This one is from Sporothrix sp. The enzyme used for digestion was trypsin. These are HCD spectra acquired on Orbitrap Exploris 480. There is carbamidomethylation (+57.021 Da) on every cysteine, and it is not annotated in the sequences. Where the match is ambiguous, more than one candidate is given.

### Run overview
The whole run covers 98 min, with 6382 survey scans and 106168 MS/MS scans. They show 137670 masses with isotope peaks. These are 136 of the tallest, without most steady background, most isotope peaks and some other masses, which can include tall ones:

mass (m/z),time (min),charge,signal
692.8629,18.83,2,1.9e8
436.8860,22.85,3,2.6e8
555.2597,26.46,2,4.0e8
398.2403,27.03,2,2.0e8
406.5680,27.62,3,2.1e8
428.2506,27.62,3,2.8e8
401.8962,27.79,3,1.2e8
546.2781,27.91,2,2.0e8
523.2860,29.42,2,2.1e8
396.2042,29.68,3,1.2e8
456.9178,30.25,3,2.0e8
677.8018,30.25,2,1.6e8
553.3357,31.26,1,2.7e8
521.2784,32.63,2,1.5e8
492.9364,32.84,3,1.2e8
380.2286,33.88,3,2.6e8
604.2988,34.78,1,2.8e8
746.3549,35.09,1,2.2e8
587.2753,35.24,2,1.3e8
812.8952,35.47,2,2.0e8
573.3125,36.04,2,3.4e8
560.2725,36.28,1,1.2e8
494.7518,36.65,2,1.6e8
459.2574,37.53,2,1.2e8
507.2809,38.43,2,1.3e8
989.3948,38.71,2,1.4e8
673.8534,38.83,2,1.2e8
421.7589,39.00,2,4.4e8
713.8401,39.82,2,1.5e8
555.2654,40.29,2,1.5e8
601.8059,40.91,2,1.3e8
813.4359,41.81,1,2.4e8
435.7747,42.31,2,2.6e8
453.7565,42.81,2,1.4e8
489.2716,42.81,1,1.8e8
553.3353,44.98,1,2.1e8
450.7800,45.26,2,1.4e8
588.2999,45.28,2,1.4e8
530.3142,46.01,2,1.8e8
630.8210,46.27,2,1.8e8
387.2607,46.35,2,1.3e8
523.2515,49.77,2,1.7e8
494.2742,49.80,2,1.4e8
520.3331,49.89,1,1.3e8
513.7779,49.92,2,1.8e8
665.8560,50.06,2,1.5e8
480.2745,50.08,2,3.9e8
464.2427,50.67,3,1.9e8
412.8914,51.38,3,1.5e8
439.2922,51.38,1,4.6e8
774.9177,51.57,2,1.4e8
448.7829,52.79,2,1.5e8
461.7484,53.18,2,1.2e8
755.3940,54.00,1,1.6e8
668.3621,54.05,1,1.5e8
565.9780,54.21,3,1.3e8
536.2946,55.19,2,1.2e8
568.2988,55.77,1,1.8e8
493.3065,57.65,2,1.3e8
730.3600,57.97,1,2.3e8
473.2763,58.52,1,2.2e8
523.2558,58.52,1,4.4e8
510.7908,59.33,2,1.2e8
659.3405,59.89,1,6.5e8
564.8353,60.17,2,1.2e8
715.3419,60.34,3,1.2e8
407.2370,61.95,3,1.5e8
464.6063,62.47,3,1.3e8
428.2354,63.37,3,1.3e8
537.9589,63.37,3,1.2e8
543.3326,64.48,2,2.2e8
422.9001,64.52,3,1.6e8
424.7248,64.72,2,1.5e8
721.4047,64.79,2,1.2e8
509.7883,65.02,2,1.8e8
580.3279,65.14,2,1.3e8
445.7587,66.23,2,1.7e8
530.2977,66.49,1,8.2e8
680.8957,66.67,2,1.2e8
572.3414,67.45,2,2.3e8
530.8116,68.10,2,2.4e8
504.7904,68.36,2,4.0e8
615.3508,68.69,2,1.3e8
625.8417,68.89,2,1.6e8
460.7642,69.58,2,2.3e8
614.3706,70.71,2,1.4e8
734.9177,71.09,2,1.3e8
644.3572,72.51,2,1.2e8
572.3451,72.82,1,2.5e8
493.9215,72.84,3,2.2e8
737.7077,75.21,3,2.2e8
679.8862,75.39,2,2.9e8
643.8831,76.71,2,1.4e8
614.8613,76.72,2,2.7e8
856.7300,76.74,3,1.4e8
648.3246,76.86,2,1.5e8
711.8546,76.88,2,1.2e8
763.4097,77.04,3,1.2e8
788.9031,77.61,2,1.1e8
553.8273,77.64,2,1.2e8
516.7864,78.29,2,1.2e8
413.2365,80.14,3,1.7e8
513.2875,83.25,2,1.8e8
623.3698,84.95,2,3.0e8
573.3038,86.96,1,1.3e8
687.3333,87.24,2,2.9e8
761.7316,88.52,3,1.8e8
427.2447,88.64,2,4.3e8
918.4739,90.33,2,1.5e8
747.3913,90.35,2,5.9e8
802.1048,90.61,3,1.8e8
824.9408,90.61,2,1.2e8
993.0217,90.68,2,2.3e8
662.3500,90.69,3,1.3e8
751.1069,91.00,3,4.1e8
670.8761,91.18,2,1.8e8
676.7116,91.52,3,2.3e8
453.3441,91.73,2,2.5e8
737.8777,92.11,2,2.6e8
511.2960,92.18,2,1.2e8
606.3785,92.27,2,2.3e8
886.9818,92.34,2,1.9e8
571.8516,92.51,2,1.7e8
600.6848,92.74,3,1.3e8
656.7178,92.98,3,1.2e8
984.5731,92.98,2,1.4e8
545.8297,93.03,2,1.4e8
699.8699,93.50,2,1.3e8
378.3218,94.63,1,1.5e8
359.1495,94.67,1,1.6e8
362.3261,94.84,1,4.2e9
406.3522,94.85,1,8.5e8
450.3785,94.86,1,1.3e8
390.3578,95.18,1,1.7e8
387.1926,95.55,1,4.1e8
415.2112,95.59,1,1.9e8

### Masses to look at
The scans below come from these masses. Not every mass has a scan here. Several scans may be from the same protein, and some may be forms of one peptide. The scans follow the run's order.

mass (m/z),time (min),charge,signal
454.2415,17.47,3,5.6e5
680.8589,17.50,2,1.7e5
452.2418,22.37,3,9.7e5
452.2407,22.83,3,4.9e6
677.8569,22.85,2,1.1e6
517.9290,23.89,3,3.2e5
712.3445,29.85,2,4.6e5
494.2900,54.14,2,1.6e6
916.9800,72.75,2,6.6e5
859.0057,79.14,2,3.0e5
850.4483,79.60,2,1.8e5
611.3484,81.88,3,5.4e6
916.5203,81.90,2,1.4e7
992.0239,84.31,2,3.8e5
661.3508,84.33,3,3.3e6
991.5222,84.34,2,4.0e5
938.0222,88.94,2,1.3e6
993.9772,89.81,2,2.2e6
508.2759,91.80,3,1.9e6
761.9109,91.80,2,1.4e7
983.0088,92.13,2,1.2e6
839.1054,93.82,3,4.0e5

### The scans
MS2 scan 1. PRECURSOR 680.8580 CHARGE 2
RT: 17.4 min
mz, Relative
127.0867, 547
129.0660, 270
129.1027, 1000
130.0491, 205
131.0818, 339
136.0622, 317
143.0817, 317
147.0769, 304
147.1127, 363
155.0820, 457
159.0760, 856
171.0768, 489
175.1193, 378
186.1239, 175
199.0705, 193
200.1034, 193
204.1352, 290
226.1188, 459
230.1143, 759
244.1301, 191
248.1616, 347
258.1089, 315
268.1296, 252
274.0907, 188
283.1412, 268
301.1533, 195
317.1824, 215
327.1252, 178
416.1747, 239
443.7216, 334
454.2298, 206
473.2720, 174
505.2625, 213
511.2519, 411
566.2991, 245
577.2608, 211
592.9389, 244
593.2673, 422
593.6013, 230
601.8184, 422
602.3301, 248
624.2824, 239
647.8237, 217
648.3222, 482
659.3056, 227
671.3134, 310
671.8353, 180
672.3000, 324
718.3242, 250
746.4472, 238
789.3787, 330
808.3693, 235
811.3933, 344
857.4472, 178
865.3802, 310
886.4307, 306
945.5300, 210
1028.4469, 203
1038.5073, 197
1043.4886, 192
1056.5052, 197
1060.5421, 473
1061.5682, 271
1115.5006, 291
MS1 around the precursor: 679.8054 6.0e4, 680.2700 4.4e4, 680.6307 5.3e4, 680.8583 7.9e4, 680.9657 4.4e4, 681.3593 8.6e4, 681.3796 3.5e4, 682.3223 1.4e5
Matches:
#1 [Carbamyl]-LSGDAQLKQETK | 0.85
#2 something else | 0.15
From: Uncharacterized protein (SEUCBS140593_002532, A0ABP0B7D6, Sporothrix eucalyptigena)
Marked peaks: 129.10 a1; 147.11 y1; 226.12 b2-H2O; 244.13 b2; 248.16 y2; 283.14 b3-H2O; 301.15 b3; 416.17 b4; 473.27 y8++; 505.26 y4; 746.45 y6; 945.53 y8; 1060.54 y9

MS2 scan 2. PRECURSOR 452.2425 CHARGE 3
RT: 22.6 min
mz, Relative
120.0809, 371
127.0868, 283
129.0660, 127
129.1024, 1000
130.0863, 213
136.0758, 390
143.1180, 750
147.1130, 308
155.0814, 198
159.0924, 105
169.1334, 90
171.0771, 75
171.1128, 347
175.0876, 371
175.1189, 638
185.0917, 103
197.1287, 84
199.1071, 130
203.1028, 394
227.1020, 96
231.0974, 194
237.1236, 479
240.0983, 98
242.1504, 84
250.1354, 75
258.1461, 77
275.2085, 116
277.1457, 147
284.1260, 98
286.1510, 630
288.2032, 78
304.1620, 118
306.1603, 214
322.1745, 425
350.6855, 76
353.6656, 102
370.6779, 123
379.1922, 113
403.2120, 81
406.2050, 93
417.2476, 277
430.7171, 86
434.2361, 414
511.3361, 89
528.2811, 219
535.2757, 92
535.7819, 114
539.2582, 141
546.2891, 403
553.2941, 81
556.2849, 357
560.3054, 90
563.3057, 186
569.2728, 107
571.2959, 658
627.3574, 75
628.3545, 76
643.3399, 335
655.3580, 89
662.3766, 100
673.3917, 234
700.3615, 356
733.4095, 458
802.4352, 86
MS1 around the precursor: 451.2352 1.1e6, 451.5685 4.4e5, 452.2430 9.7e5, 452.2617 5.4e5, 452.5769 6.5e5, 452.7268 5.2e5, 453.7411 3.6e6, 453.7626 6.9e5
Matches:
#1 KANQGGVGPEIER | 0.99
From: EF-hand domain-containing protein (SEUCBS140593_001253, A0ABP0AWU5, Sporothrix eucalyptigena)
Marked peaks: 175.12 y1; 250.14 b5++; 284.13 internal GPE; 286.15 y2-H2O; 304.16 y2; 322.17 y5++; 350.69 y6++; 417.25 y3; 528.28 y4-H2O; 539.26 b6-NH3; 546.29 y4; 556.28 b6; 627.36 a7; 643.34 y5; 655.36 b7; 700.36 y6

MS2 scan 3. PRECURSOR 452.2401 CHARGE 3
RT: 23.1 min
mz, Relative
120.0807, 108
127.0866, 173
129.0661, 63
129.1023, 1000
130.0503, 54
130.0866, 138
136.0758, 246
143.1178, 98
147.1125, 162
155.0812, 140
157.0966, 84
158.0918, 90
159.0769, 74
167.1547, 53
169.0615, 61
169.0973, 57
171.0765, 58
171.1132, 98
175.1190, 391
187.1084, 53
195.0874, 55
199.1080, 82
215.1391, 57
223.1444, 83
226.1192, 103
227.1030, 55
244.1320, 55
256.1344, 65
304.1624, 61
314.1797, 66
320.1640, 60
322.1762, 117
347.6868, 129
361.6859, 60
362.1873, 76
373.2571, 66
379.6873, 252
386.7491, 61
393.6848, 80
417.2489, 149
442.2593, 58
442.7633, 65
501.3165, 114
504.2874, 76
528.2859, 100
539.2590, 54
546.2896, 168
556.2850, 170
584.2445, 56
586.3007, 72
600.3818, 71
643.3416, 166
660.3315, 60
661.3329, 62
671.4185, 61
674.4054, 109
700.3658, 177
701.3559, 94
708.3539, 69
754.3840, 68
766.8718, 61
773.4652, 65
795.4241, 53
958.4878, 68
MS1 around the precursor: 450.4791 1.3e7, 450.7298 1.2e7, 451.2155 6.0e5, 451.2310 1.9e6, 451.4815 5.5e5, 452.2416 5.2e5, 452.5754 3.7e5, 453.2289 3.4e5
The same precursor as scan 2. Shared peaks include that scan's b6, y1, y2, y3, y4, y5, y5++ and y6.
Matches:
#1 KANQGGVGPEIER | 0.99
From: EF-hand domain-containing protein (SEUCBS140593_001253, A0ABP0AWU5, Sporothrix eucalyptigena)
Marked peaks: 158.09 y1-NH3; 175.12 y1; 304.16 y2; 314.18 b3; 322.18 y5++; 347.69 b8-H2O++; 417.25 y3; 528.29 y4-H2O; 539.26 b6-NH3; 546.29 y4; 556.29 b6; 643.34 y5; 700.37 y6

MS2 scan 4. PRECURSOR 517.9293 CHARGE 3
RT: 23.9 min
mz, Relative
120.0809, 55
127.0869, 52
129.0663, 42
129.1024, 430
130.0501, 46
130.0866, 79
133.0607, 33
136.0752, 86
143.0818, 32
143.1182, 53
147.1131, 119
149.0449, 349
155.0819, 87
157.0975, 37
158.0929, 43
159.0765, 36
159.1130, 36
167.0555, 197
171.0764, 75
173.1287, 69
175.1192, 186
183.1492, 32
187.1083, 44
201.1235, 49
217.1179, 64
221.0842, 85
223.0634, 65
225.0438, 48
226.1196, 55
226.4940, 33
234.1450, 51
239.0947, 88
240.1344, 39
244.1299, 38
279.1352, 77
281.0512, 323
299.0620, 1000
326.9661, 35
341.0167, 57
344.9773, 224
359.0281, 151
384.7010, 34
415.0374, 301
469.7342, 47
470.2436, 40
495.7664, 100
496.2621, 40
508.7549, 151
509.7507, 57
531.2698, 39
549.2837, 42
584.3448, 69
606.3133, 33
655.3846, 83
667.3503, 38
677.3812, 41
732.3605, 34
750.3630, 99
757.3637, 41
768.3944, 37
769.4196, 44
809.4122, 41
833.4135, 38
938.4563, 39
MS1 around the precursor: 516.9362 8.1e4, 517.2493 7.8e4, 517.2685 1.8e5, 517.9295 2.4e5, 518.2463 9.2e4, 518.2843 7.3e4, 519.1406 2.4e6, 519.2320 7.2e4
Matches:
#1 KADIGVAM[Oxidation]GSGTDVSK | 0.90
From: Calcium-transporting ATPase (SEUCBS140593_000723, A0ABP0ASD4, Sporothrix eucalyptigena)
Marked peaks: 129.10 y1-H2O; 130.09 y1-NH3; 147.11 y1; 217.12 y2-NH3; 234.15 y2; 531.27 y5-H2O; 549.28 y5; 584.34 b6; 606.31 y6; 655.38 b7; 732.36 y8-H2O; 750.36 y8

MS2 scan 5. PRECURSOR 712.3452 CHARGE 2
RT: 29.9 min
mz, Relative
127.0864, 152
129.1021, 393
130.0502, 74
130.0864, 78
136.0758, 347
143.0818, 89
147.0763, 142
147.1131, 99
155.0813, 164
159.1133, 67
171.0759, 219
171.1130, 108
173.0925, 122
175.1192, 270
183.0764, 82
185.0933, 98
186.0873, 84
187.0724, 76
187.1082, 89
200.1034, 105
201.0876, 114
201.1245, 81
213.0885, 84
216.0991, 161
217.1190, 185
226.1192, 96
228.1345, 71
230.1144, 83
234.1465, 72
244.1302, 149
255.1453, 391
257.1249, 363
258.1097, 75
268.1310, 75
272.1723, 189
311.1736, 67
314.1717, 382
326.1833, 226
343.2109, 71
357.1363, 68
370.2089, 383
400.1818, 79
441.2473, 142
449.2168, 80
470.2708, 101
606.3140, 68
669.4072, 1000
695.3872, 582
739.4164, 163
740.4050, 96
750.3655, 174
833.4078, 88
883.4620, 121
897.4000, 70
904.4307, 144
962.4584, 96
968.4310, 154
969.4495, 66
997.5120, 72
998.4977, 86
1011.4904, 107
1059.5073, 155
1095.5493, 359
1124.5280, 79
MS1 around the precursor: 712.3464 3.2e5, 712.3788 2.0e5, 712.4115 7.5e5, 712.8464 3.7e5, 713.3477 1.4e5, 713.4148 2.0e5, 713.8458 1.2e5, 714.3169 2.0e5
Compared with scan 4, this peptide measures about 128.09 Da lighter. Shared peaks include scan 4's y1, y2, y6 and y8.
Matches:
#1 ADIGVAM[Oxidation]GSGTDVSK | 0.90
From: Calcium-transporting ATPase (SEUCBS140593_000723, A0ABP0ASD4, Sporothrix eucalyptigena)
Marked peaks: 129.10 y1-H2O; 130.09 y1-NH3; 147.11 y1; 187.07 b2; 217.12 y2-NH3; 234.15 y2; 606.31 y6; 750.37 y8; 833.41 y9-CH4SO; 897.40 y9; 968.43 y10; 1124.53 y12

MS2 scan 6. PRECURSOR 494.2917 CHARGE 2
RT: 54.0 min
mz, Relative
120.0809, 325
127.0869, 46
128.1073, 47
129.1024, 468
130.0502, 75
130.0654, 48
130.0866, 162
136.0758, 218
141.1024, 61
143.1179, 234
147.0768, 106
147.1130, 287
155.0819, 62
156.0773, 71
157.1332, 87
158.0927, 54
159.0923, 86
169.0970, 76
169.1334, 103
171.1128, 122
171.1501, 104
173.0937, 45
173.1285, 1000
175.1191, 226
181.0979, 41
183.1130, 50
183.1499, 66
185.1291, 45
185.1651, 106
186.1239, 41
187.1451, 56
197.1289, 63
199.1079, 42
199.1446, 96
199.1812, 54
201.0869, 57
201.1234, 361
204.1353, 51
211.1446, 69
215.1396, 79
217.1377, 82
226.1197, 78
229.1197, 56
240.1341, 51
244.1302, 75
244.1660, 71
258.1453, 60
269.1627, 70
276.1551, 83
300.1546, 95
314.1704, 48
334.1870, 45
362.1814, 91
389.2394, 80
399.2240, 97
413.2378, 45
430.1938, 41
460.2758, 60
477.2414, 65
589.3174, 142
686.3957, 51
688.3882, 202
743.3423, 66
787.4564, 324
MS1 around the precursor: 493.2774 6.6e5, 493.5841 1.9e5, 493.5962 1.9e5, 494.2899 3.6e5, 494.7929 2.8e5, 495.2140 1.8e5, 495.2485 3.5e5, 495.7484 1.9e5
Matches:
#1 SIVVEALEK | 0.99
From: EF-hand domain-containing protein (SEUCBS140593_001253, A0ABP0AWU5, Sporothrix eucalyptigena)
Marked peaks: 129.10 y1-H2O; 130.09 y1-NH3; 147.11 y1; 173.13 a2; 183.11 b2-H2O; 201.12 b2; 258.15 y2-H2O; 276.16 y2; 300.15 internal VEA; 314.17 internal EAL; 389.24 y3; 399.22 internal VVEA; 413.24 internal VEAL; 460.28 y4; 589.32 y5; 688.39 y6; 787.46 y7

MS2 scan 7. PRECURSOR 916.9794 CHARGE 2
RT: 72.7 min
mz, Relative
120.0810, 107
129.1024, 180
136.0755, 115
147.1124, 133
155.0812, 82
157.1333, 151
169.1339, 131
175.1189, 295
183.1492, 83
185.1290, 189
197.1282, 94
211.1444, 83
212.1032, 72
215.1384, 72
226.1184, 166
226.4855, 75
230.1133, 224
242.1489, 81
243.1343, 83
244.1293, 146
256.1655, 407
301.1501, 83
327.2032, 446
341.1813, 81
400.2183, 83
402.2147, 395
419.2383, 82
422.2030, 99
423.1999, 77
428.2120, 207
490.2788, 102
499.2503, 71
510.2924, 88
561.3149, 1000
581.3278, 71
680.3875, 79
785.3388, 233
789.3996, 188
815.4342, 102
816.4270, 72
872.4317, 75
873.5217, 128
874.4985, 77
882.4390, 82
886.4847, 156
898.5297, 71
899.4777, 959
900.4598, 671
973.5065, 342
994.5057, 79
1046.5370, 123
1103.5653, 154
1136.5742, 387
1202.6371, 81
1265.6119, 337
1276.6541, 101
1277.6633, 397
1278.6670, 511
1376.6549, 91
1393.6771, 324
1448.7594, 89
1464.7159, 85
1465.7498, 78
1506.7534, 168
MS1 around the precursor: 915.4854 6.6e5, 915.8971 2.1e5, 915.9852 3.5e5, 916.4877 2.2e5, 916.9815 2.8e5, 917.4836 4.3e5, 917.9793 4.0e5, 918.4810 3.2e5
Matches:
#1 AIAALQEYSANEANVIR | 0.99
From: Calcium-transporting ATPase (SEUCBS140593_000723, A0ABP0ASD4, Sporothrix eucalyptigena)
Marked peaks: 136.08 immonium Y; 157.13 a2; 175.12 y1; 185.13 b2; 256.17 b3; 327.20 b4; 789.40 y14++; 815.43 y7; 973.51 y9; 1136.57 y10; 1265.61 y11; 1376.65 y12-NH3; 1393.68 y12; 1506.75 y13

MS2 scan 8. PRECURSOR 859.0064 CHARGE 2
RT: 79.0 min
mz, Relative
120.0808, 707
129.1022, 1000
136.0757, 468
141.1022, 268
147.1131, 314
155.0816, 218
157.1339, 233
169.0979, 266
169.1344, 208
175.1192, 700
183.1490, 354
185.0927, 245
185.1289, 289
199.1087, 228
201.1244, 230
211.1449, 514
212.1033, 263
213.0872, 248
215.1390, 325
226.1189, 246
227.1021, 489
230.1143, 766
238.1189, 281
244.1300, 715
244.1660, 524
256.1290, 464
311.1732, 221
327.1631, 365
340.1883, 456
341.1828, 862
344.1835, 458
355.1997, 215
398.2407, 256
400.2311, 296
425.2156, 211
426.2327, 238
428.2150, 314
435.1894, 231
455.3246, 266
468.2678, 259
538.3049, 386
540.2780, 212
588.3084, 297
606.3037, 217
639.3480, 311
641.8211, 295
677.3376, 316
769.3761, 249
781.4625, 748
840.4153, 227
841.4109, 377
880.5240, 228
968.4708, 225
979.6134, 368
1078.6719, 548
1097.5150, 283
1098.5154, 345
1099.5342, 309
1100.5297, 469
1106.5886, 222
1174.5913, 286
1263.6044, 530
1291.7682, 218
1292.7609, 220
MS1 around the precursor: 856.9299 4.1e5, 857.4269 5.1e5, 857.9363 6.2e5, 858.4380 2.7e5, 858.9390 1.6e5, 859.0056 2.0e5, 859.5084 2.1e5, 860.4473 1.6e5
Matches:
#1 APSAVNVVVVPNVNLPK | 0.99
From: Uncharacterized protein (SEUCBS140593_002532, A0ABP0B7D6, Sporothrix eucalyptigena)
Marked peaks: 129.10 y1-H2O; 141.10 a2; 147.11 y1; 169.10 b2; 238.12 b3-H2O; 244.17 y2; 256.13 b3; 311.17 internal VPN; 327.16 b4; 355.20 internal PSAV; 398.24 a5; 425.22 internal PNVN; 426.23 b5; 540.28 b6; 639.35 b7; 781.46 y7; 880.52 y8; 1078.67 y10; 1291.77 y12; 1292.76 y12 M+1

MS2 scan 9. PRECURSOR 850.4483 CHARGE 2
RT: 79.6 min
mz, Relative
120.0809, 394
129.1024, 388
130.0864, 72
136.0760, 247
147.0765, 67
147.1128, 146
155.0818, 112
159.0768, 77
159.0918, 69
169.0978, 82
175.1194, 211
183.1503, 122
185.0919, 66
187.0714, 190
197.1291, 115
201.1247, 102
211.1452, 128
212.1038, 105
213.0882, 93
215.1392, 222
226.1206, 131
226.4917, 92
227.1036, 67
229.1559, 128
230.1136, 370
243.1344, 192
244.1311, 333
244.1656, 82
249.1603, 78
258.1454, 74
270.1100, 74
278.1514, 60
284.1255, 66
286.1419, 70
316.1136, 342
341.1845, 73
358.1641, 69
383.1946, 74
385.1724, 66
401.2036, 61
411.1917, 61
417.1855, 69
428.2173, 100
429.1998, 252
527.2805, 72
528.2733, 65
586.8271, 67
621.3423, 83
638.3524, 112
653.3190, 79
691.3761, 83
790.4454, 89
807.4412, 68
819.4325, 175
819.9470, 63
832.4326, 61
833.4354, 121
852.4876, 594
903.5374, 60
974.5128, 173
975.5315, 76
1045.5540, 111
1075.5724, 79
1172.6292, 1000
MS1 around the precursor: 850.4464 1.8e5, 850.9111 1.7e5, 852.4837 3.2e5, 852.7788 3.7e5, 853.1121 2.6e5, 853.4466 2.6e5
Matches:
#1 ADELVPGDIVSVSVGSR | 0.98
From: a variant or close relative of Calcium-transporting ATPase (SEUCBS140593_000723, A0ABP0ASD4, Sporothrix eucalyptigena)
Marked peaks: 159.08 a2; 175.12 y1; 187.07 b2; 226.12 internal SVG-H2O; 244.13 internal SVG; 270.11 internal PGD; 286.14 internal GDI; 316.11 b3; 358.16 internal DEL; 383.19 internal PGDI; 401.20 a4; 411.19 b4-H2O; 429.20 b4; 528.27 b5; 586.83 y12++; 691.38 y7; 790.45 y8; 903.54 y9; 1075.57 y11; 1172.63 y12

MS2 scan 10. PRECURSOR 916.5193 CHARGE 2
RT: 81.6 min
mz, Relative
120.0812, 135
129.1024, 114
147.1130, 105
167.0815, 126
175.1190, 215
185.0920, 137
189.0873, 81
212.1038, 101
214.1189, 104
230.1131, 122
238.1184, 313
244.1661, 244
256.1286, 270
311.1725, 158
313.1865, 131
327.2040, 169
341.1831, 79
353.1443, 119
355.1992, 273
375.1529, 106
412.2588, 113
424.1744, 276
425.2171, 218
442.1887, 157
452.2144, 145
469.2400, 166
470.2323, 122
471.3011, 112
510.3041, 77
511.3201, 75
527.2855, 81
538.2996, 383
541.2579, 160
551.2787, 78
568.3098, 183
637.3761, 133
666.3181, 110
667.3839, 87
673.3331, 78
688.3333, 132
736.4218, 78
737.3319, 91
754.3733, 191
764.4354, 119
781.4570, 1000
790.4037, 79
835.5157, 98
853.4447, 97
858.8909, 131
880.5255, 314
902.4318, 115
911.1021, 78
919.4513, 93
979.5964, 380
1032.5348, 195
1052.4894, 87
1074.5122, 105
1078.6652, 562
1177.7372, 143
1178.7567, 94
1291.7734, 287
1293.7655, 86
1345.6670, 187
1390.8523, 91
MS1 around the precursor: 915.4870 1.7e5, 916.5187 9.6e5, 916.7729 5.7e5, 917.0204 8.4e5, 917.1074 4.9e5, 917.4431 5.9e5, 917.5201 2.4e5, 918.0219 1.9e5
Compared with scan 8, this peptide measures about 115.03 Da heavier. Recurring here: that scan's y1, y2, y7, y8, y10 and y12. Shifted by that mass: scan 8's b4 to 442.19 (b5 here), b5 to 541.26 (b6 here), b7 to 754.37 (b8 here).
Matches:
#1 DAPSAVNVVVVPNVNLPK | 0.99
From: Uncharacterized protein (SEUCBS140593_002532, A0ABP0B7D6, Sporothrix eucalyptigena)
Marked peaks: 129.10 y1-H2O; 147.11 y1; 167.08 internal PS-H2O; 185.09 internal PS; 212.10 internal PN; 214.12 internal VN; 244.17 y2; 256.13 a3; 311.17 internal VPN; 313.19 internal VNV; 327.20 internal VNL; 353.14 b4-H2O; 355.20 internal PSAV; 412.26 internal VNVV; 425.22 internal PNVN; 442.19 b5; 469.24 internal PSAVN; 538.30 internal PNVNL; 541.26 b6; 568.31 internal PSAVNV; 667.38 y6-NH3; 754.37 b8; 764.44 y7-NH3; 781.46 y7; 853.44 b9; 880.53 y8; 979.60 y9; 1078.67 y10; 1177.74 y11; 1291.77 y12; 1390.85 y13

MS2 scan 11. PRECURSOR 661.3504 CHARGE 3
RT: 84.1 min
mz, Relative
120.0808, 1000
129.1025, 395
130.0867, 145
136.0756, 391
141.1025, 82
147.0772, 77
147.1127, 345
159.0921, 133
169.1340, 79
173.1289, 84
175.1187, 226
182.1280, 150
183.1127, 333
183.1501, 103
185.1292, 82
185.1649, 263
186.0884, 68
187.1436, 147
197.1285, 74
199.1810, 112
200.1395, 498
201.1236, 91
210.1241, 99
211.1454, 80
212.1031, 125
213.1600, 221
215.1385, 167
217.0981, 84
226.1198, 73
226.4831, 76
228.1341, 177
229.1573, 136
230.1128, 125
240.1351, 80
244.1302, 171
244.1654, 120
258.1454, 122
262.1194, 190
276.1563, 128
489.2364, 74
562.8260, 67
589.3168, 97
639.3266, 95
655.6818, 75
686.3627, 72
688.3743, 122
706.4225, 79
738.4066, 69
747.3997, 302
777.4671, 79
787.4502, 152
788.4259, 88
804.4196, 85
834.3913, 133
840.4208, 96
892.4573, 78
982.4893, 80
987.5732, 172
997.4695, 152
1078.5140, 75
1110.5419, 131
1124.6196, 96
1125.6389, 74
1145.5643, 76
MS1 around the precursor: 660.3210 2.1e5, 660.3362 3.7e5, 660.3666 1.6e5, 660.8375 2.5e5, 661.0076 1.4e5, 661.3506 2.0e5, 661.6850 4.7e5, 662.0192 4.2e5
Against scan 6, the neutral mass is about 994.46 Da heavier. Shared peaks include scan 6's y1, y2, y5, y6 and y7.
Matches:
#1 QVFNPNSAHSIVVEALEK | 0.99
From: a variant or close relative of EF-hand domain-containing protein (SEUCBS140593_001253, A0ABP0AWU5, Sporothrix eucalyptigena)
Marked peaks: 120.08 immonium F; 129.10 y1-H2O; 130.09 y1-NH3; 147.11 y1; 173.13 internal SI-CO; 183.11 internal SI-H2O; 185.13 internal AL; 185.16 internal IV-CO; 200.14 a2; 201.12 internal SI; 210.12 b2-H2O; 212.10 internal NP; 213.16 internal IV; 228.13 b2; 258.15 y2-H2O; 262.12 internal FN; 276.16 y2; 489.24 b4; 562.83 y10++; 589.32 y5; 639.33 b12-NH3++; 655.68 p-NH3+++; 688.37 y6; 738.41 y14-H2O++; 747.40 y14++; 787.45 y7; 804.42 y15++; 987.57 y9; 1124.62 y10

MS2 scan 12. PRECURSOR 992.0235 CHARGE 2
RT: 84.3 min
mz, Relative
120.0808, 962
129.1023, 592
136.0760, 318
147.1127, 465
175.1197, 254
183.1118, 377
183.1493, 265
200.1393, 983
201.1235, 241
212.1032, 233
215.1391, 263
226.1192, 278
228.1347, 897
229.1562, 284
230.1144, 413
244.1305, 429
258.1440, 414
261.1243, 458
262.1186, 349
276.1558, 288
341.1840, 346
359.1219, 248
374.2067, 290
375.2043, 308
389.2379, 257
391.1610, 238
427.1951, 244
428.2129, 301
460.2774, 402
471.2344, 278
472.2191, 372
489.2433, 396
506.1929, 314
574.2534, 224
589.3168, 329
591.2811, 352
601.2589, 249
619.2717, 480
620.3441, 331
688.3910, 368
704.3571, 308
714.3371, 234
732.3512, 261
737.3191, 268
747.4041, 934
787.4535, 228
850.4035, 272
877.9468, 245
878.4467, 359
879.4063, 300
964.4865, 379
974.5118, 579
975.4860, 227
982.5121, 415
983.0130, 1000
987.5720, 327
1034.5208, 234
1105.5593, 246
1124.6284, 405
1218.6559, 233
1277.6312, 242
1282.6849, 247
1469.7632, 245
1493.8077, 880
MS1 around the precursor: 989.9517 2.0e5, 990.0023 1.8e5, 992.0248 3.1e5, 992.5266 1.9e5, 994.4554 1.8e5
Matches:
#1 QVFNPNSAHSIVVEALEK selected as M+1 | 0.99
From: a variant or close relative of EF-hand domain-containing protein (SEUCBS140593_001253, A0ABP0AWU5, Sporothrix eucalyptigena)
Marked peaks: 120.08 immonium F; 129.10 y1-H2O; 147.11 y1; 183.11 internal SI-H2O; 200.14 a2; 201.12 internal SI; 212.10 internal NP; 228.13 b2; 258.14 y2-H2O; 262.12 internal FN; 276.16 y2; 375.20 b3; 389.24 y3; 460.28 y4; 471.23 b4-H2O; 472.22 b4-NH3; 489.24 b4; 589.32 y5; 688.39 y6; 747.40 y14++; 787.45 y7; 877.95 y16++; 878.45 y16++ M+1; 982.51 p-H2O++; 983.01 p-NH3++; 987.57 y9; 1124.63 y10; 1277.63 b12-NH3; 1282.68 y12; 1493.81 y14

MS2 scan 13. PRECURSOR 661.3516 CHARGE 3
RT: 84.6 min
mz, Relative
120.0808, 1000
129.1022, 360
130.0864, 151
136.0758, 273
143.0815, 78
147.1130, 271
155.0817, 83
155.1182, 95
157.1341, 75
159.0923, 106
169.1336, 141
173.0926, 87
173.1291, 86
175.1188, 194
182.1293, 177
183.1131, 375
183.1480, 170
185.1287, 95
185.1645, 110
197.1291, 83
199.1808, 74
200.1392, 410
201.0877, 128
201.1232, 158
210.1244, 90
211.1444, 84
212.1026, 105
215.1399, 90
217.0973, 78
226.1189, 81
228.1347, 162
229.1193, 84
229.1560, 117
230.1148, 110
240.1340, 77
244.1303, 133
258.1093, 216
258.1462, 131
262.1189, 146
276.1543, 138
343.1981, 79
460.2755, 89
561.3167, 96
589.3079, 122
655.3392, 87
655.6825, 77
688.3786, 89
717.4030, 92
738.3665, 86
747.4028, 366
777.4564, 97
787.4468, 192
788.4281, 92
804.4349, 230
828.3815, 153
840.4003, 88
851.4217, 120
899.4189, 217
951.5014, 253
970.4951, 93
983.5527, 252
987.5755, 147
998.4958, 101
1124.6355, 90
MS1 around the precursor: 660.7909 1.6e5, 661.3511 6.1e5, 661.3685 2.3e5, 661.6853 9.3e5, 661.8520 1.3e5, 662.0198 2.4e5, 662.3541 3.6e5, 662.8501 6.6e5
The same precursor as scan 11. Shared peaks include scan 11's y2, y5, y6, y7, y9, y10, y14++ and y15++.
Matches:
#1 QVFNPNSAHSIVVEALEK | 0.99
From: a variant or close relative of EF-hand domain-containing protein (SEUCBS140593_001253, A0ABP0AWU5, Sporothrix eucalyptigena)
Marked peaks: 120.08 immonium F; 129.10 y1-H2O; 130.09 y1-NH3; 147.11 y1; 200.14 a2; 210.12 b2-H2O; 228.13 b2; 258.15 y2-H2O; 276.15 y2; 460.28 y4; 589.31 y5; 655.34 p-H2O+++; 655.68 p-NH3+++; 688.38 y6; 747.40 y14++; 787.45 y7; 804.43 y15++; 840.40 b8-H2O; 987.58 y9; 1124.64 y10

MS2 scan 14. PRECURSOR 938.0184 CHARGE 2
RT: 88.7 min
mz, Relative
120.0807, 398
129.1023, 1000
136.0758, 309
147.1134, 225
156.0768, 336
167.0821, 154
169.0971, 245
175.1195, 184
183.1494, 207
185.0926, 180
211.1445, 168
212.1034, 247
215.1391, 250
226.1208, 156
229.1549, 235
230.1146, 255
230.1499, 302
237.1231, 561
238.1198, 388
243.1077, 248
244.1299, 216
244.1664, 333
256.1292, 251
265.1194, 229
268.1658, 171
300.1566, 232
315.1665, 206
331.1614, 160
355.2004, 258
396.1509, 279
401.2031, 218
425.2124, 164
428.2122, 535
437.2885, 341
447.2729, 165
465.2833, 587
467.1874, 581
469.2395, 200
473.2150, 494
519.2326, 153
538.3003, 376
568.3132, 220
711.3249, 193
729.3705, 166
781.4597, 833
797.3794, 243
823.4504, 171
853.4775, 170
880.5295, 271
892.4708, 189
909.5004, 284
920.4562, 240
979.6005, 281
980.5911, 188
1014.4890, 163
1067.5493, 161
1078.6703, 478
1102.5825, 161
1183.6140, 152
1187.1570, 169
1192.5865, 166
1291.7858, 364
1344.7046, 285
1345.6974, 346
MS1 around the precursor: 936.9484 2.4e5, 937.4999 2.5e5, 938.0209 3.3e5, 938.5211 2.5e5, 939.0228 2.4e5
Matches:
#1 [Carbamyl]-DAPSAVNVVVVPNVNLPK | 0.35
#2 something else | 0.65
From: Uncharacterized protein (SEUCBS140593_002532, A0ABP0B7D6, Sporothrix eucalyptigena), if the peptide is right
Marked peaks: 129.10 y1-H2O; 147.11 y1; 238.12 internal APS-H2O; 244.17 y2; 256.13 internal APS; 355.20 internal PSAV; 396.15 b4-H2O; 467.19 b5-H2O; 469.24 internal PSAVN; 538.30 internal PNVNL; 568.31 internal PSAVNV; 781.46 y7; 797.38 b8; 880.53 y8; 979.60 y9; 1078.67 y10; 1291.79 y12

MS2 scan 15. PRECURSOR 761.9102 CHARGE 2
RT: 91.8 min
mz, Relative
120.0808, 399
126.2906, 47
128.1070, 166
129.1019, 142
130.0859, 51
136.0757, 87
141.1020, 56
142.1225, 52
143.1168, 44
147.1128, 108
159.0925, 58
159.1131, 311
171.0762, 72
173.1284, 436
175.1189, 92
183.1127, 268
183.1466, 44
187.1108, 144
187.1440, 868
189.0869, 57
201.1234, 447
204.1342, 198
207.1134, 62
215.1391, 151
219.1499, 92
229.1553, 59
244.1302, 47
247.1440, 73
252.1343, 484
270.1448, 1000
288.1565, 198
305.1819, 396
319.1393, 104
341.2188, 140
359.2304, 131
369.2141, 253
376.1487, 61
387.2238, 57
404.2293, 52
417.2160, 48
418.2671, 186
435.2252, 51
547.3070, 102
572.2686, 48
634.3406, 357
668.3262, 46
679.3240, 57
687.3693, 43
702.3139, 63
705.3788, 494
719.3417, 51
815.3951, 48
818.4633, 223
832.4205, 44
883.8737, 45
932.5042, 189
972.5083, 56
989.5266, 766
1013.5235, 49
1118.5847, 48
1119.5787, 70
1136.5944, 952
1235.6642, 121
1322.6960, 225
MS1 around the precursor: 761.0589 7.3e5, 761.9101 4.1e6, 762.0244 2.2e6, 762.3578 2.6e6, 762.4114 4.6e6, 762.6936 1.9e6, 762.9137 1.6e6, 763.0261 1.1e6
Matches:
#1 VTSVFGNLASEITGK | 0.99
From: EF-hand domain-containing protein (SEUCBS140593_001253, A0ABP0AWU5, Sporothrix eucalyptigena)
Marked peaks: 120.08 immonium F; 129.10 y1-H2O; 130.09 y1-NH3; 147.11 y1; 171.08 internal TS-H2O; 173.13 a2; 183.11 b2-H2O; 187.14 internal IT-CO; 189.09 internal TS; 201.12 b2; 204.13 y2; 215.14 internal IT; 219.15 internal VF-CO; 247.14 internal VF; 270.14 b3-H2O; 288.16 b3; 305.18 y3; 319.14 internal FGN; 359.23 a4; 369.21 b4-H2O; 387.22 b4; 418.27 y4; 435.23 internal TSVF; 547.31 y5; 634.34 y6; 687.37 y7-H2O; 705.38 y7; 818.46 y8; 932.50 y9; 972.51 y10-NH3; 989.53 y10; 1118.58 y11-H2O; 1136.59 y11; 1235.66 y12; 1322.70 y13

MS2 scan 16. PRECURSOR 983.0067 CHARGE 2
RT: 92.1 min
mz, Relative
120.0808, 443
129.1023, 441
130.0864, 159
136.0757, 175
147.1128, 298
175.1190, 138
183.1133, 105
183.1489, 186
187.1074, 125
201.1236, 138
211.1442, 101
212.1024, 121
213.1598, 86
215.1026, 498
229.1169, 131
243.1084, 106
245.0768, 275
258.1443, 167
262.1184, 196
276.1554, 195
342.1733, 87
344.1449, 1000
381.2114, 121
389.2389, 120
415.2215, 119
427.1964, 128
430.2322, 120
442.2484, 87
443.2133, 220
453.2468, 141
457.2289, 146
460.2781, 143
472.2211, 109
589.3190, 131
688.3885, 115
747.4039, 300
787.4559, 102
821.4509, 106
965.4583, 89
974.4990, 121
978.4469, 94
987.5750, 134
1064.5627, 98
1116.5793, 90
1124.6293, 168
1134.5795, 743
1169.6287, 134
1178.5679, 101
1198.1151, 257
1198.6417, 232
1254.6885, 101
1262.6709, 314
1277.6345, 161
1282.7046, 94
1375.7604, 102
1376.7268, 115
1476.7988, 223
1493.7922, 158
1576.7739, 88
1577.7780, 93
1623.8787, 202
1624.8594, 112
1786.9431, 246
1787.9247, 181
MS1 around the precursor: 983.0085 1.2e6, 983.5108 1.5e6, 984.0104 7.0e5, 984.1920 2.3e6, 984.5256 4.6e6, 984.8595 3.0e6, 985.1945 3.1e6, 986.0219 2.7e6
Against scan 11, the neutral mass is about 17.03 Da lighter. The peaks in common include scan 11's y1, y2, y5, y6, y7, y9, y10 and y14++.
Matches:
#1 [Gln->pyro-Glu]-QVFNPNSAHSIVVEALEK | 0.99
From: a variant or close relative of EF-hand domain-containing protein (SEUCBS140593_001253, A0ABP0AWU5, Sporothrix eucalyptigena)
Marked peaks: 120.08 immonium F; 129.10 y1-H2O; 130.09 y1-NH3; 147.11 y1; 183.11 a2; 258.14 y2-H2O; 276.16 y2; 389.24 y3; 443.21 internal EALE; 460.28 y4; 472.22 b4; 589.32 y5; 688.39 y6; 747.40 y14++; 787.46 y7; 974.50 p-NH3++; 978.45 b9; 987.58 y9; 1124.63 y10; 1178.57 b11; 1277.63 b12; 1282.70 y12; 1493.79 y14; 1576.77 b15; 1577.78 b15 M+1

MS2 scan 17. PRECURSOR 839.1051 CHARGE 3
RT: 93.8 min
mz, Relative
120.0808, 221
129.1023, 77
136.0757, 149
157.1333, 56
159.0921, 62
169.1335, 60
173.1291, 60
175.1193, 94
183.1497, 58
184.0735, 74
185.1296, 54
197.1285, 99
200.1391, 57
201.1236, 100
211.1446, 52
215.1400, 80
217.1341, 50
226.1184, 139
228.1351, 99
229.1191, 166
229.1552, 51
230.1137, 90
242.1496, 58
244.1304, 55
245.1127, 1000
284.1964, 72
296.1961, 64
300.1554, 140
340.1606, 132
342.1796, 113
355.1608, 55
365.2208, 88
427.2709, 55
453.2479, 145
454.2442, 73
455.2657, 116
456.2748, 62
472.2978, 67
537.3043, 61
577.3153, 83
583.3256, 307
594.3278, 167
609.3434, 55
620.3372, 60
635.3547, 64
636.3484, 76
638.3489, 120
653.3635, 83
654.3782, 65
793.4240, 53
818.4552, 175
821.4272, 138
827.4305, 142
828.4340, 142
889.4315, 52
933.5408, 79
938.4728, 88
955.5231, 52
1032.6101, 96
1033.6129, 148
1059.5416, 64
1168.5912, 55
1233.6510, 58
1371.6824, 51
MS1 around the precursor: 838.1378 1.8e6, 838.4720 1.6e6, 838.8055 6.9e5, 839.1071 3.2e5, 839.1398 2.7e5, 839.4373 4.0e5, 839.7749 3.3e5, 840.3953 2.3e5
Matches:
#1 LDAINIVEYLSSQNHPQALFSR | 0.90
From: Chitin synthase activator (SEUCBS140593_002619, A0ABP0B864, Sporothrix eucalyptigena)
Marked peaks: 120.08 immonium F; 136.08 immonium Y; 175.12 y1; 201.12 a2; 229.12 b2; 300.16 b3; 818.46 y7; 938.47 y16++; 955.52 y8; 1371.68 y12

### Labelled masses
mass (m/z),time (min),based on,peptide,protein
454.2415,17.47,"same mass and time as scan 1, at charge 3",[Carbamyl]-LSGDAQLKQETK,Uncharacterized protein (A0ABP0B7D6)
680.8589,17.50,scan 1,[Carbamyl]-LSGDAQLKQETK,Uncharacterized protein (A0ABP0B7D6)
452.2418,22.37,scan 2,KANQGGVGPEIER,EF-hand domain-containing protein (A0ABP0AWU5)
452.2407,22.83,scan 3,KANQGGVGPEIER,EF-hand domain-containing protein (A0ABP0AWU5)
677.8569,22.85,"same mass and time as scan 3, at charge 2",KANQGGVGPEIER,EF-hand domain-containing protein (A0ABP0AWU5)
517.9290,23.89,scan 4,KADIGVAM[Oxidation]GSGTDVSK,Calcium-transporting ATPase (A0ABP0ASD4)
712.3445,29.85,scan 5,ADIGVAM[Oxidation]GSGTDVSK,Calcium-transporting ATPase (A0ABP0ASD4)
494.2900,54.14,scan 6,SIVVEALEK,EF-hand domain-containing protein (A0ABP0AWU5)
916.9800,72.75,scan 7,AIAALQEYSANEANVIR,Calcium-transporting ATPase (A0ABP0ASD4)
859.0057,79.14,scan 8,APSAVNVVVVPNVNLPK,Uncharacterized protein (A0ABP0B7D6)
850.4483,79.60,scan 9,ADELVPGDIVSVSVGSR,a variant or close relative of Calcium-transporting ATPase (A0ABP0ASD4)
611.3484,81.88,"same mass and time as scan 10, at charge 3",DAPSAVNVVVVPNVNLPK,Uncharacterized protein (A0ABP0B7D6)
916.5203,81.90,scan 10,DAPSAVNVVVVPNVNLPK,Uncharacterized protein (A0ABP0B7D6)
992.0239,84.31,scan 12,QVFNPNSAHSIVVEALEK selected as M+1,a variant or close relative of EF-hand domain-containing protein (A0ABP0AWU5)
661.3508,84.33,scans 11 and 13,QVFNPNSAHSIVVEALEK,a variant or close relative of EF-hand domain-containing protein (A0ABP0AWU5)
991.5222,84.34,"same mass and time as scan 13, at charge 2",QVFNPNSAHSIVVEALEK,a variant or close relative of EF-hand domain-containing protein (A0ABP0AWU5)
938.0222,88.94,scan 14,[Carbamyl]-DAPSAVNVVVVPNVNLPK (only a guess),"Uncharacterized protein (A0ABP0B7D6), if the peptide is right"
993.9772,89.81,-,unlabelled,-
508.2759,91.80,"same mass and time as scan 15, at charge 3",VTSVFGNLASEITGK,EF-hand domain-containing protein (A0ABP0AWU5)
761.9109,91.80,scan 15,VTSVFGNLASEITGK,EF-hand domain-containing protein (A0ABP0AWU5)
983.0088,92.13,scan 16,[Gln->pyro-Glu]-QVFNPNSAHSIVVEALEK,a variant or close relative of EF-hand domain-containing protein (A0ABP0AWU5)
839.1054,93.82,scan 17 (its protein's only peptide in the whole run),LDAINIVEYLSSQNHPQALFSR,Chitin synthase activator (A0ABP0B864) (rests on one peptide)

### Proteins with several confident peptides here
- Scans 1, 8 and 10: 3 peptides of Uncharacterized protein (SEUCBS140593_002532, A0ABP0B7D6, Sporothrix eucalyptigena). These scans cover residues 16-27 and 93-110 of its 124 residues. Scan 14 may belong here too.
- Scans 2, 3, 6, 11, 12, 13, 15 and 16: 4 peptides of EF-hand domain-containing protein (SEUCBS140593_001253, A0ABP0AWU5, Sporothrix eucalyptigena) or of its close relatives.
- Scans 4, 5, 7 and 9: 4 peptides of Calcium-transporting ATPase (SEUCBS140593_000723, A0ABP0ASD4, Sporothrix eucalyptigena) or of its close relatives.